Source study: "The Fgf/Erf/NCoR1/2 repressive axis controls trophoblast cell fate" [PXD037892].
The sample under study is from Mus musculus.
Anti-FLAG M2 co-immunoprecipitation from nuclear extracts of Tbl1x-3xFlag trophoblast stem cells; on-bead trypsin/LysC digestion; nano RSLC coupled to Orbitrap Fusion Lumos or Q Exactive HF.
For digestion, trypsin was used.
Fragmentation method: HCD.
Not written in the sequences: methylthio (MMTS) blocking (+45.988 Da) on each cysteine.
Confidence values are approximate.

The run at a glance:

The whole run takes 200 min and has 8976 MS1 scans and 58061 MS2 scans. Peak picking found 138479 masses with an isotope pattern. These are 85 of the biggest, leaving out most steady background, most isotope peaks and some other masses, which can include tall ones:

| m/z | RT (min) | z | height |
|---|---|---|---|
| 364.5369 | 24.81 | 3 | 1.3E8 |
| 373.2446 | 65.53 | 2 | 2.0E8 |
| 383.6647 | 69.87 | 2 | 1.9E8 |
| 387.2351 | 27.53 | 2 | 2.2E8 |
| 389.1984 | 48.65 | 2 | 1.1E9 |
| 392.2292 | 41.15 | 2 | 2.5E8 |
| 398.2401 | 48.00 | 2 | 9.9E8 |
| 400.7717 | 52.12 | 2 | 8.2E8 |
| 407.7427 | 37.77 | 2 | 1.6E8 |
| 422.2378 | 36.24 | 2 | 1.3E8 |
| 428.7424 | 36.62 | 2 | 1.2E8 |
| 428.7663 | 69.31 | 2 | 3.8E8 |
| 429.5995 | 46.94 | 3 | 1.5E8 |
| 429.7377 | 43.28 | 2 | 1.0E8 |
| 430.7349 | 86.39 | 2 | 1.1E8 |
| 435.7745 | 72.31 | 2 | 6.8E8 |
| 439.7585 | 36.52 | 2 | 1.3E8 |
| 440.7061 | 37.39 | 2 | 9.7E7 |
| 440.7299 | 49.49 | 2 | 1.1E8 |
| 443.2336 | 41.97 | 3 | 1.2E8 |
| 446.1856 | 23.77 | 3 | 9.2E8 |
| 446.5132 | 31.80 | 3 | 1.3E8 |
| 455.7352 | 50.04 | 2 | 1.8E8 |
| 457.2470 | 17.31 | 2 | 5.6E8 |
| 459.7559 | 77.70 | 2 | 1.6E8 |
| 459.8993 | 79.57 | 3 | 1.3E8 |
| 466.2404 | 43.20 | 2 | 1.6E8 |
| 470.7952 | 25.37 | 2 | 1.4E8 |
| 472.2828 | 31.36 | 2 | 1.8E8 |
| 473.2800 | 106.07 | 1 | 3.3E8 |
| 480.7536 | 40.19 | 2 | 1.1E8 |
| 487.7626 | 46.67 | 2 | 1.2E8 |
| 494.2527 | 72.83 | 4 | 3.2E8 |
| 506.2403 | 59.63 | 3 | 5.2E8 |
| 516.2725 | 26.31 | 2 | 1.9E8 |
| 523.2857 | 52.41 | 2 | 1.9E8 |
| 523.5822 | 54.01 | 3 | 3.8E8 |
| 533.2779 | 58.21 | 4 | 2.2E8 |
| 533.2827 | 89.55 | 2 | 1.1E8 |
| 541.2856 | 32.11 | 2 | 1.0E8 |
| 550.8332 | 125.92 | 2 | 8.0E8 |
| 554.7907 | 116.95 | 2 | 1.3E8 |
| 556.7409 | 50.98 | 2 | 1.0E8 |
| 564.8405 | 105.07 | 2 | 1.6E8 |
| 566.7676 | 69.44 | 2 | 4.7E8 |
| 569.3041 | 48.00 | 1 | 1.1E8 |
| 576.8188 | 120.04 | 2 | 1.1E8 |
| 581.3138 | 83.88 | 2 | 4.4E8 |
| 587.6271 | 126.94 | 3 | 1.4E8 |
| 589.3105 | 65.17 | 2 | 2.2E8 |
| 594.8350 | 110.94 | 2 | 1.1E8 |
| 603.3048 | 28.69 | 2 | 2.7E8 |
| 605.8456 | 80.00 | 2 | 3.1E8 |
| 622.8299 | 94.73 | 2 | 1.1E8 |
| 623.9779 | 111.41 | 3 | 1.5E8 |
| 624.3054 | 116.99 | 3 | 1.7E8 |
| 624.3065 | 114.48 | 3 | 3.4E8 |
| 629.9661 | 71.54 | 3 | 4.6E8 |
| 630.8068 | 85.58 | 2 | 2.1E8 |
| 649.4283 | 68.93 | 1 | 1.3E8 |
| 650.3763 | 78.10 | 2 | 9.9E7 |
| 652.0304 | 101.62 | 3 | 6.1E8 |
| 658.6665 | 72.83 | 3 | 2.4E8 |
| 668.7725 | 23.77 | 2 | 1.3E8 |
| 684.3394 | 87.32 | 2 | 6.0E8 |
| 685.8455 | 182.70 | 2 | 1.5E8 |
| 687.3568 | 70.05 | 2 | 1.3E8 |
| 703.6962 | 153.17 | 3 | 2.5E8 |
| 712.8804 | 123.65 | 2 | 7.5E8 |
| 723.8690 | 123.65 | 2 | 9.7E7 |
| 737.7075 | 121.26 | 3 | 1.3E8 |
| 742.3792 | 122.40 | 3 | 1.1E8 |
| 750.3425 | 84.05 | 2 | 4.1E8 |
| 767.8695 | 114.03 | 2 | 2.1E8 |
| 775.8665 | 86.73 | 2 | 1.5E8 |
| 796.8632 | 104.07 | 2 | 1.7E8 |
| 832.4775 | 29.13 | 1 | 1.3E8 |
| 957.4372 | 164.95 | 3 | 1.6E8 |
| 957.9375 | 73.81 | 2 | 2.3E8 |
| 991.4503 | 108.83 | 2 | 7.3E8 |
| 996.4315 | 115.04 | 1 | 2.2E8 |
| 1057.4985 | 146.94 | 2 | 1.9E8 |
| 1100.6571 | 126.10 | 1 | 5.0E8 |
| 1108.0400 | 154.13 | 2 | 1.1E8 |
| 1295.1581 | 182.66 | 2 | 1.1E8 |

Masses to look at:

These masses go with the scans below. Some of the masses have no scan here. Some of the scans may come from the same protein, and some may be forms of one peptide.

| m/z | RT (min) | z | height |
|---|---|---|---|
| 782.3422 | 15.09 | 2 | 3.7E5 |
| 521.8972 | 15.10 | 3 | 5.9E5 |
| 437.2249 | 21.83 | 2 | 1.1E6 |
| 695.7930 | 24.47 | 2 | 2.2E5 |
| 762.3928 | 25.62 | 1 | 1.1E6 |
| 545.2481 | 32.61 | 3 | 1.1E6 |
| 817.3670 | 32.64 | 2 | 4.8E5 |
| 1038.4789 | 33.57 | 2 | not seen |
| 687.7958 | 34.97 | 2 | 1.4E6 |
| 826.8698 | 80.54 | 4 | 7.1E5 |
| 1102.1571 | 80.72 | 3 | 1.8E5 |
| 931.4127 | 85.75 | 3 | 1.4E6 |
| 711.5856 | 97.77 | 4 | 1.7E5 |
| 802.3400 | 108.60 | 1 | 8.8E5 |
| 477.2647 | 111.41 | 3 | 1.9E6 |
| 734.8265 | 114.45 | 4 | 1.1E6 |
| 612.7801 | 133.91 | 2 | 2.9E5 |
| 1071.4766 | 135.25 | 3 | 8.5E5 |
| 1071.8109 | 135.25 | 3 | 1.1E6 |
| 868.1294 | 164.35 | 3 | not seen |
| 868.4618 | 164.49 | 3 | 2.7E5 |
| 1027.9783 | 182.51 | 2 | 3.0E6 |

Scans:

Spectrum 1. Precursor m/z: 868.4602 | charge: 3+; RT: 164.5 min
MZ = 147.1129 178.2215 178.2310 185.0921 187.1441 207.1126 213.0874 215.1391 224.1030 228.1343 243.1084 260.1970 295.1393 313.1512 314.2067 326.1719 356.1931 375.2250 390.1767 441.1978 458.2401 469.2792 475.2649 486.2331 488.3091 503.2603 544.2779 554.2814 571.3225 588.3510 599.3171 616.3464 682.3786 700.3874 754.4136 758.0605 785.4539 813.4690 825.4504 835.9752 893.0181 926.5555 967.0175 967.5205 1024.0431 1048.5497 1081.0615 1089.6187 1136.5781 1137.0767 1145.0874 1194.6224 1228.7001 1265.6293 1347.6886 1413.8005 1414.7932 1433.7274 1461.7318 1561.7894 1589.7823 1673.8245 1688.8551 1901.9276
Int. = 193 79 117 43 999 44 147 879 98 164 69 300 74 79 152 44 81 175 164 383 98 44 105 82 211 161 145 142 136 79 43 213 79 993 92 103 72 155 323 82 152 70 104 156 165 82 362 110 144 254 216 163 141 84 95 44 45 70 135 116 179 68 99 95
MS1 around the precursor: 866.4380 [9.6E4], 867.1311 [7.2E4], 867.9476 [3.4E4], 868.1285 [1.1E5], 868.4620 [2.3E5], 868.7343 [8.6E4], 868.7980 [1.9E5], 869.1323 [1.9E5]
Marked peaks: 147.11 y1; 185.09 int(PD-28); 187.14 a2; 213.09 int(PD); 215.14 b2; 228.13 int(VQ); 243.11 int(QN); 260.20 y2; 314.21 b3; 326.17 int(IPD); 375.23 y3; 441.20 int(PDID); 488.31 y4; 554.28 int(PDIDL); 682.38 y6-18; 700.39 y6; 785.45 y13(2+); 813.47 y7; 835.98 y14(2+); 926.56 y8; 967.02 y16(2+); 967.52 y16(2+) isotope; 1024.04 y17(2+); 1081.06 y18(2+); 1089.62 y9; 1136.58 y19-17(2+); 1137.08 y19-17(2+) isotope; 1145.09 y19(2+); 1194.62 y20(2+); 1413.80 y12; 1414.79 y12 isotope
Best match: TLVQNNCLTRPNIYLIPDIDLK as its M+1 isotope
Match probability: 99%
Other contenders: none found

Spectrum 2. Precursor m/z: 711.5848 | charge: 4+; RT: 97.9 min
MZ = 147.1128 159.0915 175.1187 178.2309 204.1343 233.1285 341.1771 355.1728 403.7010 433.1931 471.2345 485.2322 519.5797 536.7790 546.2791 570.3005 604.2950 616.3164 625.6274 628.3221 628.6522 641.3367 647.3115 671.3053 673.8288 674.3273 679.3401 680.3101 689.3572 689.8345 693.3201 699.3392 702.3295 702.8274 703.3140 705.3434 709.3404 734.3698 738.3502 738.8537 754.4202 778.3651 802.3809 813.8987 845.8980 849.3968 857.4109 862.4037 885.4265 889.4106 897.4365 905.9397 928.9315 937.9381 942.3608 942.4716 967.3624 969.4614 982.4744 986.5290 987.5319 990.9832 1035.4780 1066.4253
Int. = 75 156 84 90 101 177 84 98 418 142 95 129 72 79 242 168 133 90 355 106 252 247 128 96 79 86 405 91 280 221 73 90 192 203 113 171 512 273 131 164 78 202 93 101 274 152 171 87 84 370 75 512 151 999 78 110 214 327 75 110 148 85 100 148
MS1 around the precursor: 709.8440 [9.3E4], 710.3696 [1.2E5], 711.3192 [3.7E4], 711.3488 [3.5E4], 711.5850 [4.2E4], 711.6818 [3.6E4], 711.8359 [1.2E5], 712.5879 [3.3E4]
Marked peaks: 159.09 W immonium; 175.12 y1; 355.17 b6(2+); 403.70 b7(2+); 433.19 b4; 485.23 b8(2+); 546.28 b5; 616.32 y9(2+); 625.63 y15(3+); 673.83 y10(2+); 674.33 y10(2+) isotope; 709.34 b6; 738.35 y11(2+); 738.85 y11(2+) isotope; 802.38 y12(2+); 813.90 y13-64(2+); 845.90 y13(2+); 857.41 y14-64(2+); 889.41 y14(2+); 905.94 y15-64(2+); 928.93 y15-18(2+); 937.94 y15(2+); 969.46 b8
Best match: ASHHIYPYPSSQEDEEWLRPVM(+15.99)R
Match probability: 99%
Other contenders: none found

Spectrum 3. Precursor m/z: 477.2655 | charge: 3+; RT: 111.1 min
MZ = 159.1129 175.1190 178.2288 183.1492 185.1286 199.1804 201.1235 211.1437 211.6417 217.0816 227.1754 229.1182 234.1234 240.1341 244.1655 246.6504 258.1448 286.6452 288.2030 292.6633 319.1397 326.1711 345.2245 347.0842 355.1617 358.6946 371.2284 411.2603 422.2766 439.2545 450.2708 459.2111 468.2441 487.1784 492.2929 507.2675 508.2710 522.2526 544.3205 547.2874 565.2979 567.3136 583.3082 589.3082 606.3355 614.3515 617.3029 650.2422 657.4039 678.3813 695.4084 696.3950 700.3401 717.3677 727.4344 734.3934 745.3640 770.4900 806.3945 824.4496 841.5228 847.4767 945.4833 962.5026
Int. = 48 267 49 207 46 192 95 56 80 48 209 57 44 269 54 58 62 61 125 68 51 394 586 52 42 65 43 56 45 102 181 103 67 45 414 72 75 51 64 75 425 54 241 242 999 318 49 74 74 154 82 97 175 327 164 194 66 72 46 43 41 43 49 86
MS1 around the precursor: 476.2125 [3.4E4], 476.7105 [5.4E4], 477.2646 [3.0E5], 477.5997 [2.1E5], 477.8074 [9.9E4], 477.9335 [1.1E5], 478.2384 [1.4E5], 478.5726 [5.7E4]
Marked peaks: 175.12 y1; 183.15 int(PI-28); 201.12 int(ID-28); 211.14 int(PI); 229.12 int(ID); 240.13 b2-18; 246.65 y4(2+); 258.14 b2; 288.20 y2; 319.14 int(NFG); 326.17 int(PID); 345.22 y3; 439.25 int(PIDL); 450.27 b4-18; 492.29 y4; 565.30 b5-18; 567.31 int(PIDLQ); 583.31 b5; 589.31 y5-17; 606.34 y5; 678.38 b6-18; 696.40 b6; 717.37 y6-17; 734.39 y6; 824.45 b7; 847.48 y7; 945.48 y8-17; 962.50 y8
Best match: EKPIDLQNFGLR
Match probability: 99%
Other contenders: none found

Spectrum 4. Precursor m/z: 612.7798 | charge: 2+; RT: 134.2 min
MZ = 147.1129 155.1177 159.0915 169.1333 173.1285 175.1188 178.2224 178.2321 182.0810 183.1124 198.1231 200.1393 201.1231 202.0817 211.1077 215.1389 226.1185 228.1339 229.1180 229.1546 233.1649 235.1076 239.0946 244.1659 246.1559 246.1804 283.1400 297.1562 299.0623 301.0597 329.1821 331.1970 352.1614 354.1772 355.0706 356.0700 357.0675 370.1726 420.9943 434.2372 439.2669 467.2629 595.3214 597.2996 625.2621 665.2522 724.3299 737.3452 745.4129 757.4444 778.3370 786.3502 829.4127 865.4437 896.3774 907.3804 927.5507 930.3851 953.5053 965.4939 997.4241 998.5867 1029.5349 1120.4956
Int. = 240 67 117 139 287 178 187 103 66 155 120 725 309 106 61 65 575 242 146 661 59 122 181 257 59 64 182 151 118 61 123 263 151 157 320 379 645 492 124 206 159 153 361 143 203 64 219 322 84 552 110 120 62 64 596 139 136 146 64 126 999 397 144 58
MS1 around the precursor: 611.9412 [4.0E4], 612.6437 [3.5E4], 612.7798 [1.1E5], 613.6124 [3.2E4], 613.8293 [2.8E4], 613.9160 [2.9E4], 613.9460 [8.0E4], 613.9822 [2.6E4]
Marked peaks: 175.12 y1; 200.14 a2; 211.11 b2-17; 228.13 b2; 329.18 b3; 625.26 y5; 724.33 y6; 896.38 y8; 997.42 y9
Best match: NLTGDVCAVMR
Match probability: 99%
Other contenders: none found

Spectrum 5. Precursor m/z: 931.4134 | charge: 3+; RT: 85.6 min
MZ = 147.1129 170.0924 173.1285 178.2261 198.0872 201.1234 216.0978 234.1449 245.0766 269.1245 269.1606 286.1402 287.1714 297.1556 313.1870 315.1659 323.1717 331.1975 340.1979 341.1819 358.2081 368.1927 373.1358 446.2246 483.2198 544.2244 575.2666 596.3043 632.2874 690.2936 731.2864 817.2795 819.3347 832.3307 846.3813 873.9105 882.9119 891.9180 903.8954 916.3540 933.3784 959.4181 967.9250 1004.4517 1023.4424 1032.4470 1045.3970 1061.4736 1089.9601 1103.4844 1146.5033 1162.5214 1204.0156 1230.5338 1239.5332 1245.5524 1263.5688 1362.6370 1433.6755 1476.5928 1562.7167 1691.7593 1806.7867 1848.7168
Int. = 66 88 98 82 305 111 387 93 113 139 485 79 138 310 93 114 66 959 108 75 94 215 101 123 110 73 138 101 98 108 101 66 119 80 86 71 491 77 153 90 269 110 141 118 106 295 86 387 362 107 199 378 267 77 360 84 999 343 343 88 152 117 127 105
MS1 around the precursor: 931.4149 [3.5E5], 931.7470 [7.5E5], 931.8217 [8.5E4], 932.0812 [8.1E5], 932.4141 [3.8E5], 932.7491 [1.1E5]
Marked peaks: 147.11 y1; 173.13 int(TV-28); 198.09 b3-18; 201.12 int(TV); 216.10 b3; 234.14 y2; 245.08 int(DE); 286.14 int(VAD); 287.17 a4; 297.16 b4-18; 313.19 y3-18; 315.17 b4; 331.20 y3; 368.19 b5-18; 373.14 int(DEQ); 446.22 y4; 483.22 b6-18; 575.27 y5; 596.30 b7-18; 632.29 y12(2+); 690.29 y6; 819.33 y7; 846.38 y16(2+); 903.90 y17(2+); 959.42 y18-17(2+); 967.93 y18(2+); 1004.45 y9; 1023.44 y19-18(2+); 1032.45 y19(2+); 1061.47 y10; 1089.96 y20(2+); 1146.50 y21(2+); 1162.52 y11; 1204.02 y22(2+); 1239.53 y23(2+); 1245.55 y12-18; 1263.57 y12; 1362.64 y13; 1433.68 y14; 1562.72 y15; 1691.76 y16; 1806.79 y17
Best match: GGTVADLDEQDEEAVTTGGKEDEDPSK
Match probability: 99%
Other contenders: none found

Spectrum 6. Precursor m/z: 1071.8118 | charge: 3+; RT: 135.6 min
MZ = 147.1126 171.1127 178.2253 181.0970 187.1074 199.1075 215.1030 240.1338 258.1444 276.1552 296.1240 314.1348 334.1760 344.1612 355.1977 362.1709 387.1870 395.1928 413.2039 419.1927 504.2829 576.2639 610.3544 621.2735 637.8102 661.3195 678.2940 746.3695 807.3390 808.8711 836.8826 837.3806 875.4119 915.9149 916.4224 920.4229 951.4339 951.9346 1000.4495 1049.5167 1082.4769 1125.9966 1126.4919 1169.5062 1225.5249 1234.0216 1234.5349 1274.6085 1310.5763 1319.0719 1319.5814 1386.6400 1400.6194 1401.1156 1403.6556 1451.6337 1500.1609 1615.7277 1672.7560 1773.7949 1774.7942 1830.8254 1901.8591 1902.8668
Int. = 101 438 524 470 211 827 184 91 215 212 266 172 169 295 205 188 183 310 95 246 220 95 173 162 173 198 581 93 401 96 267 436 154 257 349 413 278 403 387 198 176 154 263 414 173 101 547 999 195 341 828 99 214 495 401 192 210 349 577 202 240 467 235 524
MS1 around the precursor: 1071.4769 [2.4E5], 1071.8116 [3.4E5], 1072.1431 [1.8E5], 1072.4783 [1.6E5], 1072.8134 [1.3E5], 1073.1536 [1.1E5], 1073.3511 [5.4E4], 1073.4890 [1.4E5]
Marked peaks: 147.11 y1; 171.11 int(GL); 181.10 int(PT-18); 187.11 a2; 199.11 int(PT); 215.10 b2; 258.14 y2-18; 276.16 y2; 296.12 int(DPT-18); 314.13 int(DPT); 334.18 int(YGL); 344.16 int(PTY-18); 355.20 int(PEK); 362.17 int(PTY); 387.19 y3-18; 395.19 b4-18; 413.20 b4; 419.19 int(PTYG); 576.26 b5; 621.27 y5; 637.81 y11(2+); 661.32 int(PTYGLE); 678.29 y6; 746.37 b7; 807.34 y7; 836.88 y15(2+); 837.38 y15(2+) isotope; 875.41 b8; 915.91 y17(2+); 916.42 y17(2+) isotope; 920.42 y8; 951.43 y18(2+); 951.93 y18(2+) isotope; 1082.48 y20(2+); 1126.00 y21(2+); 1126.49 y21(2+) isotope; 1169.51 y22(2+); 1225.52 y23-17(2+); 1234.02 y23(2+); 1274.61 y11; 1310.58 y25-17(2+); 1319.07 y25(2+); 1319.58 y25(2+) isotope; 1386.64 y12-17; 1400.62 y26(2+); 1401.12 y26(2+) isotope; 1403.66 y12; 1615.73 y14; 1672.76 y15; 1773.79 y16; 1774.79 y16 isotope; 1830.83 y17; 1901.86 y18; 1902.87 y18 isotope
Best match: VDPTYGLESSCIAGTGPDEPEKLEGSEEEK as its M+1 isotope
Match probability: 99%
Other contenders: none found

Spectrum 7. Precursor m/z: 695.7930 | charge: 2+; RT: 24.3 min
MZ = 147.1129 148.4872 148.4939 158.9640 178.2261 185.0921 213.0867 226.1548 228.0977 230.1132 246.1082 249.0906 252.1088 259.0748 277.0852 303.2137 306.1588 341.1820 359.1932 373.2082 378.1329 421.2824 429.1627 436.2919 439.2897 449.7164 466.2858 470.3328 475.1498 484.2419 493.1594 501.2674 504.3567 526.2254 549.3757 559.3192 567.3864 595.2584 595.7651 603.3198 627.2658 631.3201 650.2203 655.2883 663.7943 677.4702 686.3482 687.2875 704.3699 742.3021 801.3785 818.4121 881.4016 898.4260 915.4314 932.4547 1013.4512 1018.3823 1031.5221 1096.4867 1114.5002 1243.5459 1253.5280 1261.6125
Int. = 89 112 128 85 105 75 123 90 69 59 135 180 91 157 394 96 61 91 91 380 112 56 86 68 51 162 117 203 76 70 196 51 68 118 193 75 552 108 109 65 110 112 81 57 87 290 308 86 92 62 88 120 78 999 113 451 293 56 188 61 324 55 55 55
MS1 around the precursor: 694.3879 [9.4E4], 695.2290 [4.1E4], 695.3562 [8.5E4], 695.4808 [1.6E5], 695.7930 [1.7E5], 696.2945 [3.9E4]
Marked peaks: 147.11 y1; 213.09 b2-64; 249.09 a2; 259.07 b2-18; 277.09 b2; 373.21 y3; 378.13 b3; 429.16 b4-64; 449.72 y8(2+); 475.15 b4-18; 484.24 y4-17; 493.16 b4; 501.27 y4; 526.23 int(PDGQQ); 663.79 precursor-64(2+); 686.35 y6; 801.38 y7; 881.40 y8-17; 898.43 y8; 1013.45 y9; 1018.38 b9; 1096.49 y10-18; 1114.50 y10; 1243.55 y11
Best match: M(+15.99)ETDPDGQQPEK
Match probability: 99%
Other contenders: none found

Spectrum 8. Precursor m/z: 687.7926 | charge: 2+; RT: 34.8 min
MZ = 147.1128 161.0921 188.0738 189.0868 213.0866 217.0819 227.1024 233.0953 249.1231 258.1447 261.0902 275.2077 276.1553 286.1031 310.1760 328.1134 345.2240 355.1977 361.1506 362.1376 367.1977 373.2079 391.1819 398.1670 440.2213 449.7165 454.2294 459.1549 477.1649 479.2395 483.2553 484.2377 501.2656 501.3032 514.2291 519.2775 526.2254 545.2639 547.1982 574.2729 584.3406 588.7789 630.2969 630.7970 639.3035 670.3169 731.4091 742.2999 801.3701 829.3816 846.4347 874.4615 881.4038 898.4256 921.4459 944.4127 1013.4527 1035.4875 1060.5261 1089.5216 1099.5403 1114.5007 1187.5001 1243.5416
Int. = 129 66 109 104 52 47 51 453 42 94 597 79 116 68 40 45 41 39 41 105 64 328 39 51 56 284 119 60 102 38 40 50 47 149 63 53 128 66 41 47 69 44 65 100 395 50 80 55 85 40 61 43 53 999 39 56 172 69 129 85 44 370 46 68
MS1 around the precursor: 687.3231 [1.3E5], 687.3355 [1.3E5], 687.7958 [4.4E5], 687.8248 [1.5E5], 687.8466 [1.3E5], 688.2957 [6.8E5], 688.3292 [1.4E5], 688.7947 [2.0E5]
Compared with scan 7, the neutral mass is about 16.00 Da lighter. Recurring here: that scan's y3, y4, y7, y8, y8(2+), y9, y10 and y11. Moved by the same mass: that scan's b2 to 261.09, b3 to 362.14, b4 to 477.16.
Marked peaks: 147.11 y1; 189.09 int(TD-28); 213.09 int(DP); 217.08 int(TD); 227.10 int(PE); 233.10 a2; 258.14 y2-18; 261.09 b2; 276.16 y2; 328.11 int(DPD); 355.20 y3-18; 362.14 b3; 373.21 y3; 398.17 int(PDGQ); 449.72 y8(2+); 459.15 b4-18; 477.16 b4; 483.26 y4-18; 484.24 y4-17; 501.27 y4; 526.23 int(PDGQQ); 801.37 y7; 881.40 y8-17; 898.43 y8; 1013.45 y9; 1114.50 y10; 1243.54 y11
Best match: METDPDGQQPEK
Match probability: 99%
Other contenders: none found

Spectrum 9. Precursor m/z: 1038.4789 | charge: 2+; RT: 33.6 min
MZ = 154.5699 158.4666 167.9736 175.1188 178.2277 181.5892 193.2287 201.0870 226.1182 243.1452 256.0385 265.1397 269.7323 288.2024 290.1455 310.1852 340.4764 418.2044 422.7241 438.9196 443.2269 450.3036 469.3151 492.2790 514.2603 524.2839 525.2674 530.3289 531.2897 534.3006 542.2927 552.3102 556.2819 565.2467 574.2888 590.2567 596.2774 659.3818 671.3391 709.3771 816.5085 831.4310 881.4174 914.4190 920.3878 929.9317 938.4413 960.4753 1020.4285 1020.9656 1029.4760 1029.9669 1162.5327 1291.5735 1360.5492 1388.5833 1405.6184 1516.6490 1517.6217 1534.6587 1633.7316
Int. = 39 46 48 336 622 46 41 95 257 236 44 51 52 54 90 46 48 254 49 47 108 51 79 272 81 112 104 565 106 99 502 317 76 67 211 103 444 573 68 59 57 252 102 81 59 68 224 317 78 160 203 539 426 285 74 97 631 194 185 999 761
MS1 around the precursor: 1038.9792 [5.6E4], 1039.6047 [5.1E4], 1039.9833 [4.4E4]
Marked peaks: 175.12 y1; 201.09 b2; 243.15 int(NK); 290.15 y2; 418.20 y3; 443.23 b4; 514.26 y4-17; 524.28 b5-18; 525.27 b5-17; 531.29 y4; 542.29 b5; 659.38 y5; 671.34 b6; 831.43 y7; 881.42 y15(2+); 914.42 b8; 929.93 y16-17(2+); 938.44 y16(2+); 960.48 y8; 1029.48 precursor-18(2+); 1029.97 precursor-17(2+); 1162.53 y10; 1291.57 y11; 1388.58 y12-17; 1405.62 y12; 1516.65 y13-18; 1517.62 y13-17; 1534.66 y13; 1633.73 y14
Best match: AENKVENESDEGDKIQDR
Match probability: 99%
Other contenders: none found

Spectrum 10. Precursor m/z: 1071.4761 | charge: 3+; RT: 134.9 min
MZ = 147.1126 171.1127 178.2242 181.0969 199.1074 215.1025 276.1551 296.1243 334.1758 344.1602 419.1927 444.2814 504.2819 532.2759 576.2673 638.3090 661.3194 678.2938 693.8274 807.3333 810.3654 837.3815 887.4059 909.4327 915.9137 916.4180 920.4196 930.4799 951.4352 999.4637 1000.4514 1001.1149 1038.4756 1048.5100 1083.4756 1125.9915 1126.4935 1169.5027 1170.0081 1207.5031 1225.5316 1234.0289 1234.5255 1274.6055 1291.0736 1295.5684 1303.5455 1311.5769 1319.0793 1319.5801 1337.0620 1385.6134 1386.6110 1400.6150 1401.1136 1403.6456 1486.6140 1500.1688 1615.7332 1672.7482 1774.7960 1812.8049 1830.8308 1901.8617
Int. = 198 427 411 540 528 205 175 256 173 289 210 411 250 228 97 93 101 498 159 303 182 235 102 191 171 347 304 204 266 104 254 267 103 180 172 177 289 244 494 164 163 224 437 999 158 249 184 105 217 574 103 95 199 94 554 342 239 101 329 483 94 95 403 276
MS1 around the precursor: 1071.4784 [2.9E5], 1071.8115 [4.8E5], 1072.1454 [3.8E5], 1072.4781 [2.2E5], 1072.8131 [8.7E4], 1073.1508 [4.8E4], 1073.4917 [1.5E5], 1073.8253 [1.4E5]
Marked peaks: 147.11 y1; 171.11 int(GL); 181.10 int(PT-18); 199.11 int(PT); 215.10 b2; 276.16 y2; 334.18 int(YGL); 419.19 int(PTYG); 532.28 int(PTYGL); 576.27 b5; 661.32 int(PTYGLE); 678.29 y6; 807.33 y7; 887.41 y16(2+); 915.91 y17(2+); 916.42 y17(2+) isotope; 920.42 y8; 951.44 y18(2+); 999.46 y19-17(2+); 1048.51 y9; 1125.99 y21(2+); 1126.49 y21(2+) isotope; 1169.50 y22(2+); 1170.01 y22(2+) isotope; 1234.03 y23(2+); 1234.53 y23(2+) isotope; 1274.61 y11; 1319.08 y25(2+); 1319.58 y25(2+) isotope; 1386.61 y12-17; 1400.62 y26(2+); 1403.65 y12; 1615.73 y14; 1672.75 y15; 1812.80 y17-18; 1830.83 y17; 1901.86 y18
Best match: VDPTYGLESSCIAGTGPDEPEKLEGSEEEK
Match probability: 99%
Other contenders: none found

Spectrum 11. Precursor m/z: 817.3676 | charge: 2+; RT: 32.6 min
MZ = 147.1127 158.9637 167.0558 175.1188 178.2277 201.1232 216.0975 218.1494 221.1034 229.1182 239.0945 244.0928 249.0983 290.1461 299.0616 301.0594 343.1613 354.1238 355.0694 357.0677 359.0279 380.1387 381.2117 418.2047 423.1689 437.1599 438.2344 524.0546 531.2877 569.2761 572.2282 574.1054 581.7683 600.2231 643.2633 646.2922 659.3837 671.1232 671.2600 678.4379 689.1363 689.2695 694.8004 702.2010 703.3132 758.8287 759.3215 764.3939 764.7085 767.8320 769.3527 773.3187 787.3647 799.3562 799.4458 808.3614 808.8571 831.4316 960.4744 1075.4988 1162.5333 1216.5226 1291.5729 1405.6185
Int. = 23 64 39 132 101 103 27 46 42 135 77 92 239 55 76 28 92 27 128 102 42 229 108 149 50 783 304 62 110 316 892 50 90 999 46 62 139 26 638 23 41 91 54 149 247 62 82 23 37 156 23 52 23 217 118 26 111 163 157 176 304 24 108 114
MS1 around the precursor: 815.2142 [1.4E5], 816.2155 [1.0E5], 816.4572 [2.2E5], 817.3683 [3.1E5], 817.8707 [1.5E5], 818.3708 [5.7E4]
Relative to scan 9, this peptide measures about 442.22 Da lighter. Recurring here: that scan's y3, y4, y5, y7, y8, y10, y11 and y12. Shifted by that mass: that scan's b6 to 229.12 (b2 here).
Marked peaks: 175.12 y1; 201.12 a2; 229.12 b2; 290.15 y2; 343.16 b3; 418.20 y3; 531.29 y4; 581.77 y10(2+); 646.29 y11(2+); 659.38 y5; 694.80 y12-17(2+); 703.31 y12(2+); 758.83 y13-18(2+); 759.32 y13-17(2+); 767.83 y13(2+); 808.36 precursor-18(2+); 808.86 precursor-17(2+); 831.43 y7; 960.47 y8; 1075.50 y9; 1162.53 y10; 1216.52 b11; 1291.57 y11; 1405.62 y12
Best match: VENESDEGDKIQDR
Match probability: 99%
Other contenders: none found

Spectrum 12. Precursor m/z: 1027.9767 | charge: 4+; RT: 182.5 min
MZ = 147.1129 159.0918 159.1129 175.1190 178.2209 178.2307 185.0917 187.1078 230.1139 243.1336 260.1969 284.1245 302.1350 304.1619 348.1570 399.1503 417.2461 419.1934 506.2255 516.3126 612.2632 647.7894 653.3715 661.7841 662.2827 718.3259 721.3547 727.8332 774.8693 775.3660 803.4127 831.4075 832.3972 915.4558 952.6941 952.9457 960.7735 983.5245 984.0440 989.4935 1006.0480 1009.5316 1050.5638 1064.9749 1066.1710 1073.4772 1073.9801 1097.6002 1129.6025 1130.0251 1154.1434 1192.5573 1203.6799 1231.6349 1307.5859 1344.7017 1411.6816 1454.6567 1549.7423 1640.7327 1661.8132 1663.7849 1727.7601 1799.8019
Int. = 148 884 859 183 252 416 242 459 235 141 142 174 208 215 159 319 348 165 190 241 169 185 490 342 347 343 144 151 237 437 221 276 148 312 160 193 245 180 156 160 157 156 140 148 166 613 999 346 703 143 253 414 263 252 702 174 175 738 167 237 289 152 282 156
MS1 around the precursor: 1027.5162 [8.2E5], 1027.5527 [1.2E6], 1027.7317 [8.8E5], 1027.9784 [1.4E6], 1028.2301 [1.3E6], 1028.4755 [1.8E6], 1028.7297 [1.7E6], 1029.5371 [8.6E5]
Marked peaks: 159.09 W immonium; 159.11 a2; 175.12 y1; 185.09 int(PS); 187.11 b2; 230.11 int(QT); 243.13 int(IE); 284.12 b3-18; 302.14 b3; 304.16 y2; 348.16 int(PSY); 399.15 int(DPGE); 417.25 y3; 419.19 int(PSYA); 506.23 int(PSYAS); 516.31 y4; 612.26 int(PGEDNV); 653.37 y5; 727.83 y11(2+); 915.46 y7; 1064.97 y17-17(2+); 1073.48 y17(2+); 1073.98 y17(2+) isotope; 1130.03 y18(2+); 1192.56 y9; 1307.59 y10; 1454.66 y11; 1640.73 y12; 1727.76 y13
Best match: SVDPGEDNVTEQTNHIIIPSYASWFDYNCIHVIER as its M+1 isotope
Match probability: 85%
Other contenders: none found

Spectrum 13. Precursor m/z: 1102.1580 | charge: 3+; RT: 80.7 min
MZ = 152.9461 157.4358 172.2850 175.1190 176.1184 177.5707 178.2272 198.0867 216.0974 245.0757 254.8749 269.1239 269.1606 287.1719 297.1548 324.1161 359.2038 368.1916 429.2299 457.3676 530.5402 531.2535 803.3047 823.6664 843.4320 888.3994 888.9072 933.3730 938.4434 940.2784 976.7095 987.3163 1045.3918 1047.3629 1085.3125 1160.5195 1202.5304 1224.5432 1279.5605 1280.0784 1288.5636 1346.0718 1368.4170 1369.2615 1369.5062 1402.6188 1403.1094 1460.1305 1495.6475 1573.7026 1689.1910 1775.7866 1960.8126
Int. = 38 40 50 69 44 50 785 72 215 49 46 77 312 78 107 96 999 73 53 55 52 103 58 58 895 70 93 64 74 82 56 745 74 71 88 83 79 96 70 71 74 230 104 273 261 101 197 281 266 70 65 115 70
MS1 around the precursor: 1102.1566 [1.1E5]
Compared with scan 5, the neutral mass is about 512.23 Da heavier. The peaks in common include scan 5's b3. Moved by the same mass, divided by the ion's charge: scan 5's y3 to 843.43 (y8 here), y6 to 1202.53 (y11 here), y10 to 1573.70 (y15 here), y12 to 1775.79 (y17 here), y12(2+) to 888.40 (y17(2+) here).
Marked peaks: 175.12 y1; 198.09 b3-18; 216.10 b3; 245.08 int(DE); 297.15 b4-18; 359.20 y3; 368.19 b5-18; 531.25 y5; 843.43 y8; 888.40 y17(2+); 888.91 y17(2+) isotope; 1202.53 y11; 1279.56 y24-18(2+); 1288.56 y24(2+); 1346.07 y25(2+); 1402.62 y26(2+); 1403.11 y26(2+) isotope; 1460.13 y27(2+); 1495.65 y28(2+); 1573.70 y15; 1775.79 y17
Best match: GGTVADLDEQDEEAVTTGGKEDEDPSKGDPSR
Match probability: 90%
Other contenders: none found

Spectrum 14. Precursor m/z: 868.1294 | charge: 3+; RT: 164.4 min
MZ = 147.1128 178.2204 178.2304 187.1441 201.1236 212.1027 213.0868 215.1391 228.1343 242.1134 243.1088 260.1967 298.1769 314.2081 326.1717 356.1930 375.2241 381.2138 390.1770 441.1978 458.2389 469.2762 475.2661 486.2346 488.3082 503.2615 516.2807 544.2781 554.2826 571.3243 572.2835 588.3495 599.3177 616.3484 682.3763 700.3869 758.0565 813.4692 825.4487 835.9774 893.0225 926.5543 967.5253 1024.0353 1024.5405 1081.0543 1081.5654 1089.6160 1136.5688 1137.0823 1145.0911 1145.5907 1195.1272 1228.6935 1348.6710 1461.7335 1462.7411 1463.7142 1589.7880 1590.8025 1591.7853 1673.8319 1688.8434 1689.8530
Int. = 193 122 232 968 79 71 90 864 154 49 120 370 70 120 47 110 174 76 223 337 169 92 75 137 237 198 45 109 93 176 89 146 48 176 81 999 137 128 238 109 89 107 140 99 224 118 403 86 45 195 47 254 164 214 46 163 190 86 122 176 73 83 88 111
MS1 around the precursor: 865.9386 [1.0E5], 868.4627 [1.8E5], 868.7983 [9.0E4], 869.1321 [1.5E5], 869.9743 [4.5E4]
Marked peaks: 147.11 y1; 187.14 a2; 212.10 int(PN); 213.09 int(PD); 215.14 b2; 228.13 int(VQ); 243.11 int(QN); 260.20 y2; 314.21 b3; 326.17 int(IPD); 375.22 y3; 441.20 int(PDID); 488.31 y4; 554.28 int(PDIDL); 682.38 y6-18; 700.39 y6; 813.47 y7; 835.98 y14(2+); 926.55 y8; 1024.04 y17(2+); 1024.54 y17(2+) isotope; 1081.05 y18(2+); 1089.62 y9; 1136.57 y19-17(2+); 1145.09 y19(2+)
Best match: TLVQNNCLTRPNIYLIPDIDLK
Match probability: 99%
Other contenders: none found

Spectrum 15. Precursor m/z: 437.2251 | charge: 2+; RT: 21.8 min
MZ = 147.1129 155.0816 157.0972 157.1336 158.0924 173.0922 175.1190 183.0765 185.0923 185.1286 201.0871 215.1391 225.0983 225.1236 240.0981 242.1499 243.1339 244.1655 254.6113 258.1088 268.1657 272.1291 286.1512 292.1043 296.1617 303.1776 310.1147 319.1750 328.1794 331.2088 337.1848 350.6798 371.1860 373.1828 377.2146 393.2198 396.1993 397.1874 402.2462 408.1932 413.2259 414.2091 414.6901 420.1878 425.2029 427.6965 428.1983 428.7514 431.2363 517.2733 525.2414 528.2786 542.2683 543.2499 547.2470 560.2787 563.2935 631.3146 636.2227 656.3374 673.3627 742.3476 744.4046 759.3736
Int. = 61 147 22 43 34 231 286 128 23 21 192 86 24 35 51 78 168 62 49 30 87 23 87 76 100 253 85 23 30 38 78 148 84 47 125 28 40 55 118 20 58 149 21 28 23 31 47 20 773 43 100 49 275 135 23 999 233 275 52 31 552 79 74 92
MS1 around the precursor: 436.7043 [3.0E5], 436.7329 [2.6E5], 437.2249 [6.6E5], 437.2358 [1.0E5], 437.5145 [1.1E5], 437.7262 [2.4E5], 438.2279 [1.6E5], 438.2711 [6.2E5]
Marked peaks: 157.13 int(AL-28); 158.09 y1-17; 173.09 a2; 175.12 y1; 183.08 b2-18; 185.13 int(AL); 201.09 b2; 215.14 int(LE-28); 225.12 int(LE-18); 240.10 int(EQ-18); 243.13 int(LE); 258.11 int(EQ); 272.13 y4-17(2+); 286.15 y2-17; 296.16 b3-18; 303.18 y2; 328.18 y5-18(2+); 337.18 y5(2+); 413.23 y3-18; 414.21 y3-17; 425.20 b4-18; 431.24 y3; 542.27 y4-18; 543.25 y4-17; 560.28 y4; 656.34 y5-17; 673.36 y5; 744.40 y6
Best match: EALEQQR
Match probability: 95%
Other contenders: none found

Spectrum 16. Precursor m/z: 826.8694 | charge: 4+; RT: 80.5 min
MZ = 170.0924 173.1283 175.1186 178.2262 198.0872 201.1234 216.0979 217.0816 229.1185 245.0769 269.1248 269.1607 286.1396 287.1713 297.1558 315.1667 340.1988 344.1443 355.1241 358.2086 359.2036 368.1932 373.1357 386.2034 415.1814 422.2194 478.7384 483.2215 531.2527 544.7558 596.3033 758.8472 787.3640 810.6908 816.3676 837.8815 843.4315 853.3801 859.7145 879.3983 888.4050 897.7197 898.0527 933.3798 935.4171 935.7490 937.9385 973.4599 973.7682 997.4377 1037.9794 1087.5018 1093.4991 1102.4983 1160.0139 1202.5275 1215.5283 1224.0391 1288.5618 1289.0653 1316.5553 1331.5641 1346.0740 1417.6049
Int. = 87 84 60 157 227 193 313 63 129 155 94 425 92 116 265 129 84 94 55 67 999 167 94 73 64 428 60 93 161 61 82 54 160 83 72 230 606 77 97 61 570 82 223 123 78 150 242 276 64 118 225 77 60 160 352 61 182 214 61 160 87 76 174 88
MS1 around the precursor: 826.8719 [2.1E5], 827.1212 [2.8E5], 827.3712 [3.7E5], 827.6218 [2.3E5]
The same neutral mass as scan 13, in a different charge state and at about the same time. Recurring here: scan 13's y1, y3, y5, y8, y11, y17(2+), y24(2+) and y25(2+).
Marked peaks: 173.13 int(TV-28); 175.12 y1; 198.09 b3-18; 201.12 int(TV); 216.10 b3; 217.08 int(DE-28); 229.12 int(DL); 245.08 int(DE); 286.14 int(VAD); 287.17 a4; 297.16 b4-18; 315.17 b4; 344.14 int(DLD); 355.12 int(DEQ-18); 358.21 a5; 359.20 y3; 368.19 b5-18; 373.14 int(DEQ); 386.20 b5; 415.18 int(ADLD); 422.22 y8(2+); 483.22 b6-18; 531.25 y5; 596.30 b7-18; 758.85 y14(2+); 787.36 y15(2+); 816.37 y23(3+); 837.88 y16(2+); 843.43 y8; 879.40 y17-18(2+); 888.41 y17(2+); 897.72 y25(3+); 898.05 y25(3+) isotope; 935.42 y26(3+); 935.75 y26(3+) isotope; 937.94 y18(2+); 973.46 y19(2+); 997.44 y28(3+); 1037.98 y20(2+); 1087.50 y10; 1093.50 y21-18(2+); 1102.50 y21(2+); 1160.01 y22(2+); 1202.53 y11; 1215.53 y23-17(2+); 1224.04 y23(2+); 1288.56 y24(2+); 1289.07 y24(2+) isotope; 1331.56 y12; 1346.07 y25(2+)
Best match: GGTVADLDEQDEEAVTTGGKEDEDPSKGDPSR
Match probability: 99%
Other contenders: none found

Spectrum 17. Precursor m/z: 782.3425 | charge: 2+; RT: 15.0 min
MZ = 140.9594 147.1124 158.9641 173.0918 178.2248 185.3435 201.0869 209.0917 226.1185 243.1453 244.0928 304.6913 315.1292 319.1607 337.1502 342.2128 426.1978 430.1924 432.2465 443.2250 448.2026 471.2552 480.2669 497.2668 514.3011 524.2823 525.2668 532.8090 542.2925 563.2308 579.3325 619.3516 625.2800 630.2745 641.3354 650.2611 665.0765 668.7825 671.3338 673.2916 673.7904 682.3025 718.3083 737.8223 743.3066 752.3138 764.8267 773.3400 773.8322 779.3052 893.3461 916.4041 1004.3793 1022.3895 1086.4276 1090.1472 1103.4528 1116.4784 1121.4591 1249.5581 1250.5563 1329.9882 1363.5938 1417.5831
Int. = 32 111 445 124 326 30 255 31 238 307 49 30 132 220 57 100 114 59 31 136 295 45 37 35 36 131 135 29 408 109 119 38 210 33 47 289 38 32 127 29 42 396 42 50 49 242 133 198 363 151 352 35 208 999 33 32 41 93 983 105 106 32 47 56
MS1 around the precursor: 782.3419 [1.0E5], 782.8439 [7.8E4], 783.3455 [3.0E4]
Relative to scan 9, the neutral mass is about 512.27 Da lighter. Recurring here: scan 9's b2, b4, b5 and b6. Shifted by that mass: scan 9's y5 to 147.11 (y1 here), y7 to 319.16 (y3 here), y8 to 448.20 (y4 here), y10 to 650.26 (y6 here), y11 to 779.31 (y7 here).
Marked peaks: 147.11 y1; 173.09 a2; 201.09 b2; 243.15 int(NK); 244.09 int(EN); 315.13 b3; 319.16 y3; 342.21 int(NKV); 426.20 b4-17; 430.19 y4-18; 443.23 b4; 448.20 y4; 471.26 int(ENKV); 514.30 a5; 524.28 b5-18; 525.27 b5-17; 542.29 b5; 563.23 y5; 625.28 y11(2+); 650.26 y6; 671.33 b6; 673.29 y12-18(2+); 673.79 y12-17(2+); 682.30 y12(2+); 737.82 y13-18(2+); 773.34 precursor-18(2+); 773.83 precursor-17(2+); 779.31 y7; 893.35 y8; 1004.38 y9-18; 1022.39 y9; 1103.45 y10-18; 1116.48 b10; 1121.46 y10; 1249.56 y11; 1250.56 y11 isotope; 1363.59 y12
Best match: AENKVENESDEGDK
Match probability: 99%
Other contenders: none found

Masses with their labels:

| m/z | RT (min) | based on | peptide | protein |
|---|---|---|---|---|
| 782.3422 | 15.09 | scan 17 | AENKVENESDEGDK | Smarcc1 |
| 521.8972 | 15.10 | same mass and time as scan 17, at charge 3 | AENKVENESDEGDK | Smarcc1 |
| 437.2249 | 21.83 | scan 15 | EALEQQR | Smarcc1 |
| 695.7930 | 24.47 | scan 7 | M(+15.99)ETDPDGQQPEK | Smarcc1 |
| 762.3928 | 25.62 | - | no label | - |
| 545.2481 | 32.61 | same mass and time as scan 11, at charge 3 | VENESDEGDKIQDR | Smarcc1 |
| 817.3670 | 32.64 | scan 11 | VENESDEGDKIQDR | Smarcc1 |
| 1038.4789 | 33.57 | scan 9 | AENKVENESDEGDKIQDR | Smarcc1 |
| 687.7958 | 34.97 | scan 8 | METDPDGQQPEK | Smarcc1 |
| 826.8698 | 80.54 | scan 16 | GGTVADLDEQDEEAVTTGGKEDEDPSKGDPSR | Smarcc1 |
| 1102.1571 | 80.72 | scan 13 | GGTVADLDEQDEEAVTTGGKEDEDPSKGDPSR | Smarcc1 |
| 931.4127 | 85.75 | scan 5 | GGTVADLDEQDEEAVTTGGKEDEDPSK | Smarcc1 |
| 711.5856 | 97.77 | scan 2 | ASHHIYPYPSSQEDEEWLRPVM(+15.99)R | Smarcc1 |
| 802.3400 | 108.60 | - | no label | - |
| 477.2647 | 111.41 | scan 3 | EKPIDLQNFGLR | Smarcc1 |
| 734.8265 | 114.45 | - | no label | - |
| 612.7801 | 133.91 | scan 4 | NLTGDVCAVMR | Smarcc1 |
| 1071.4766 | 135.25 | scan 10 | VDPTYGLESSCIAGTGPDEPEKLEGSEEEK | Smarcc1 |
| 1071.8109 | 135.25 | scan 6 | VDPTYGLESSCIAGTGPDEPEKLEGSEEEK as its M+1 isotope | Smarcc1 |
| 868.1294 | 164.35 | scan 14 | TLVQNNCLTRPNIYLIPDIDLK | Smarcc1 |
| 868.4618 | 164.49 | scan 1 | TLVQNNCLTRPNIYLIPDIDLK as its M+1 isotope | Smarcc1 |
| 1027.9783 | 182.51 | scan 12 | SVDPGEDNVTEQTNHIIIPSYASWFDYNCIHVIER as its M+1 isotope | Smarcc1 |

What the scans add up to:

- Scans 1, 2, 3, 4, 5, 6, 7, 8, 9, 10, 11, 12, 13, 14, 15, 16 and 17: 13 peptides of SWI/SNF complex subunit SMARCC1 (Smarcc1, P97496). These scans cover residues 157-178, 201-223, 401-467, 513-523, 590-601, 750-809 and 925-931 of its 1104 residues.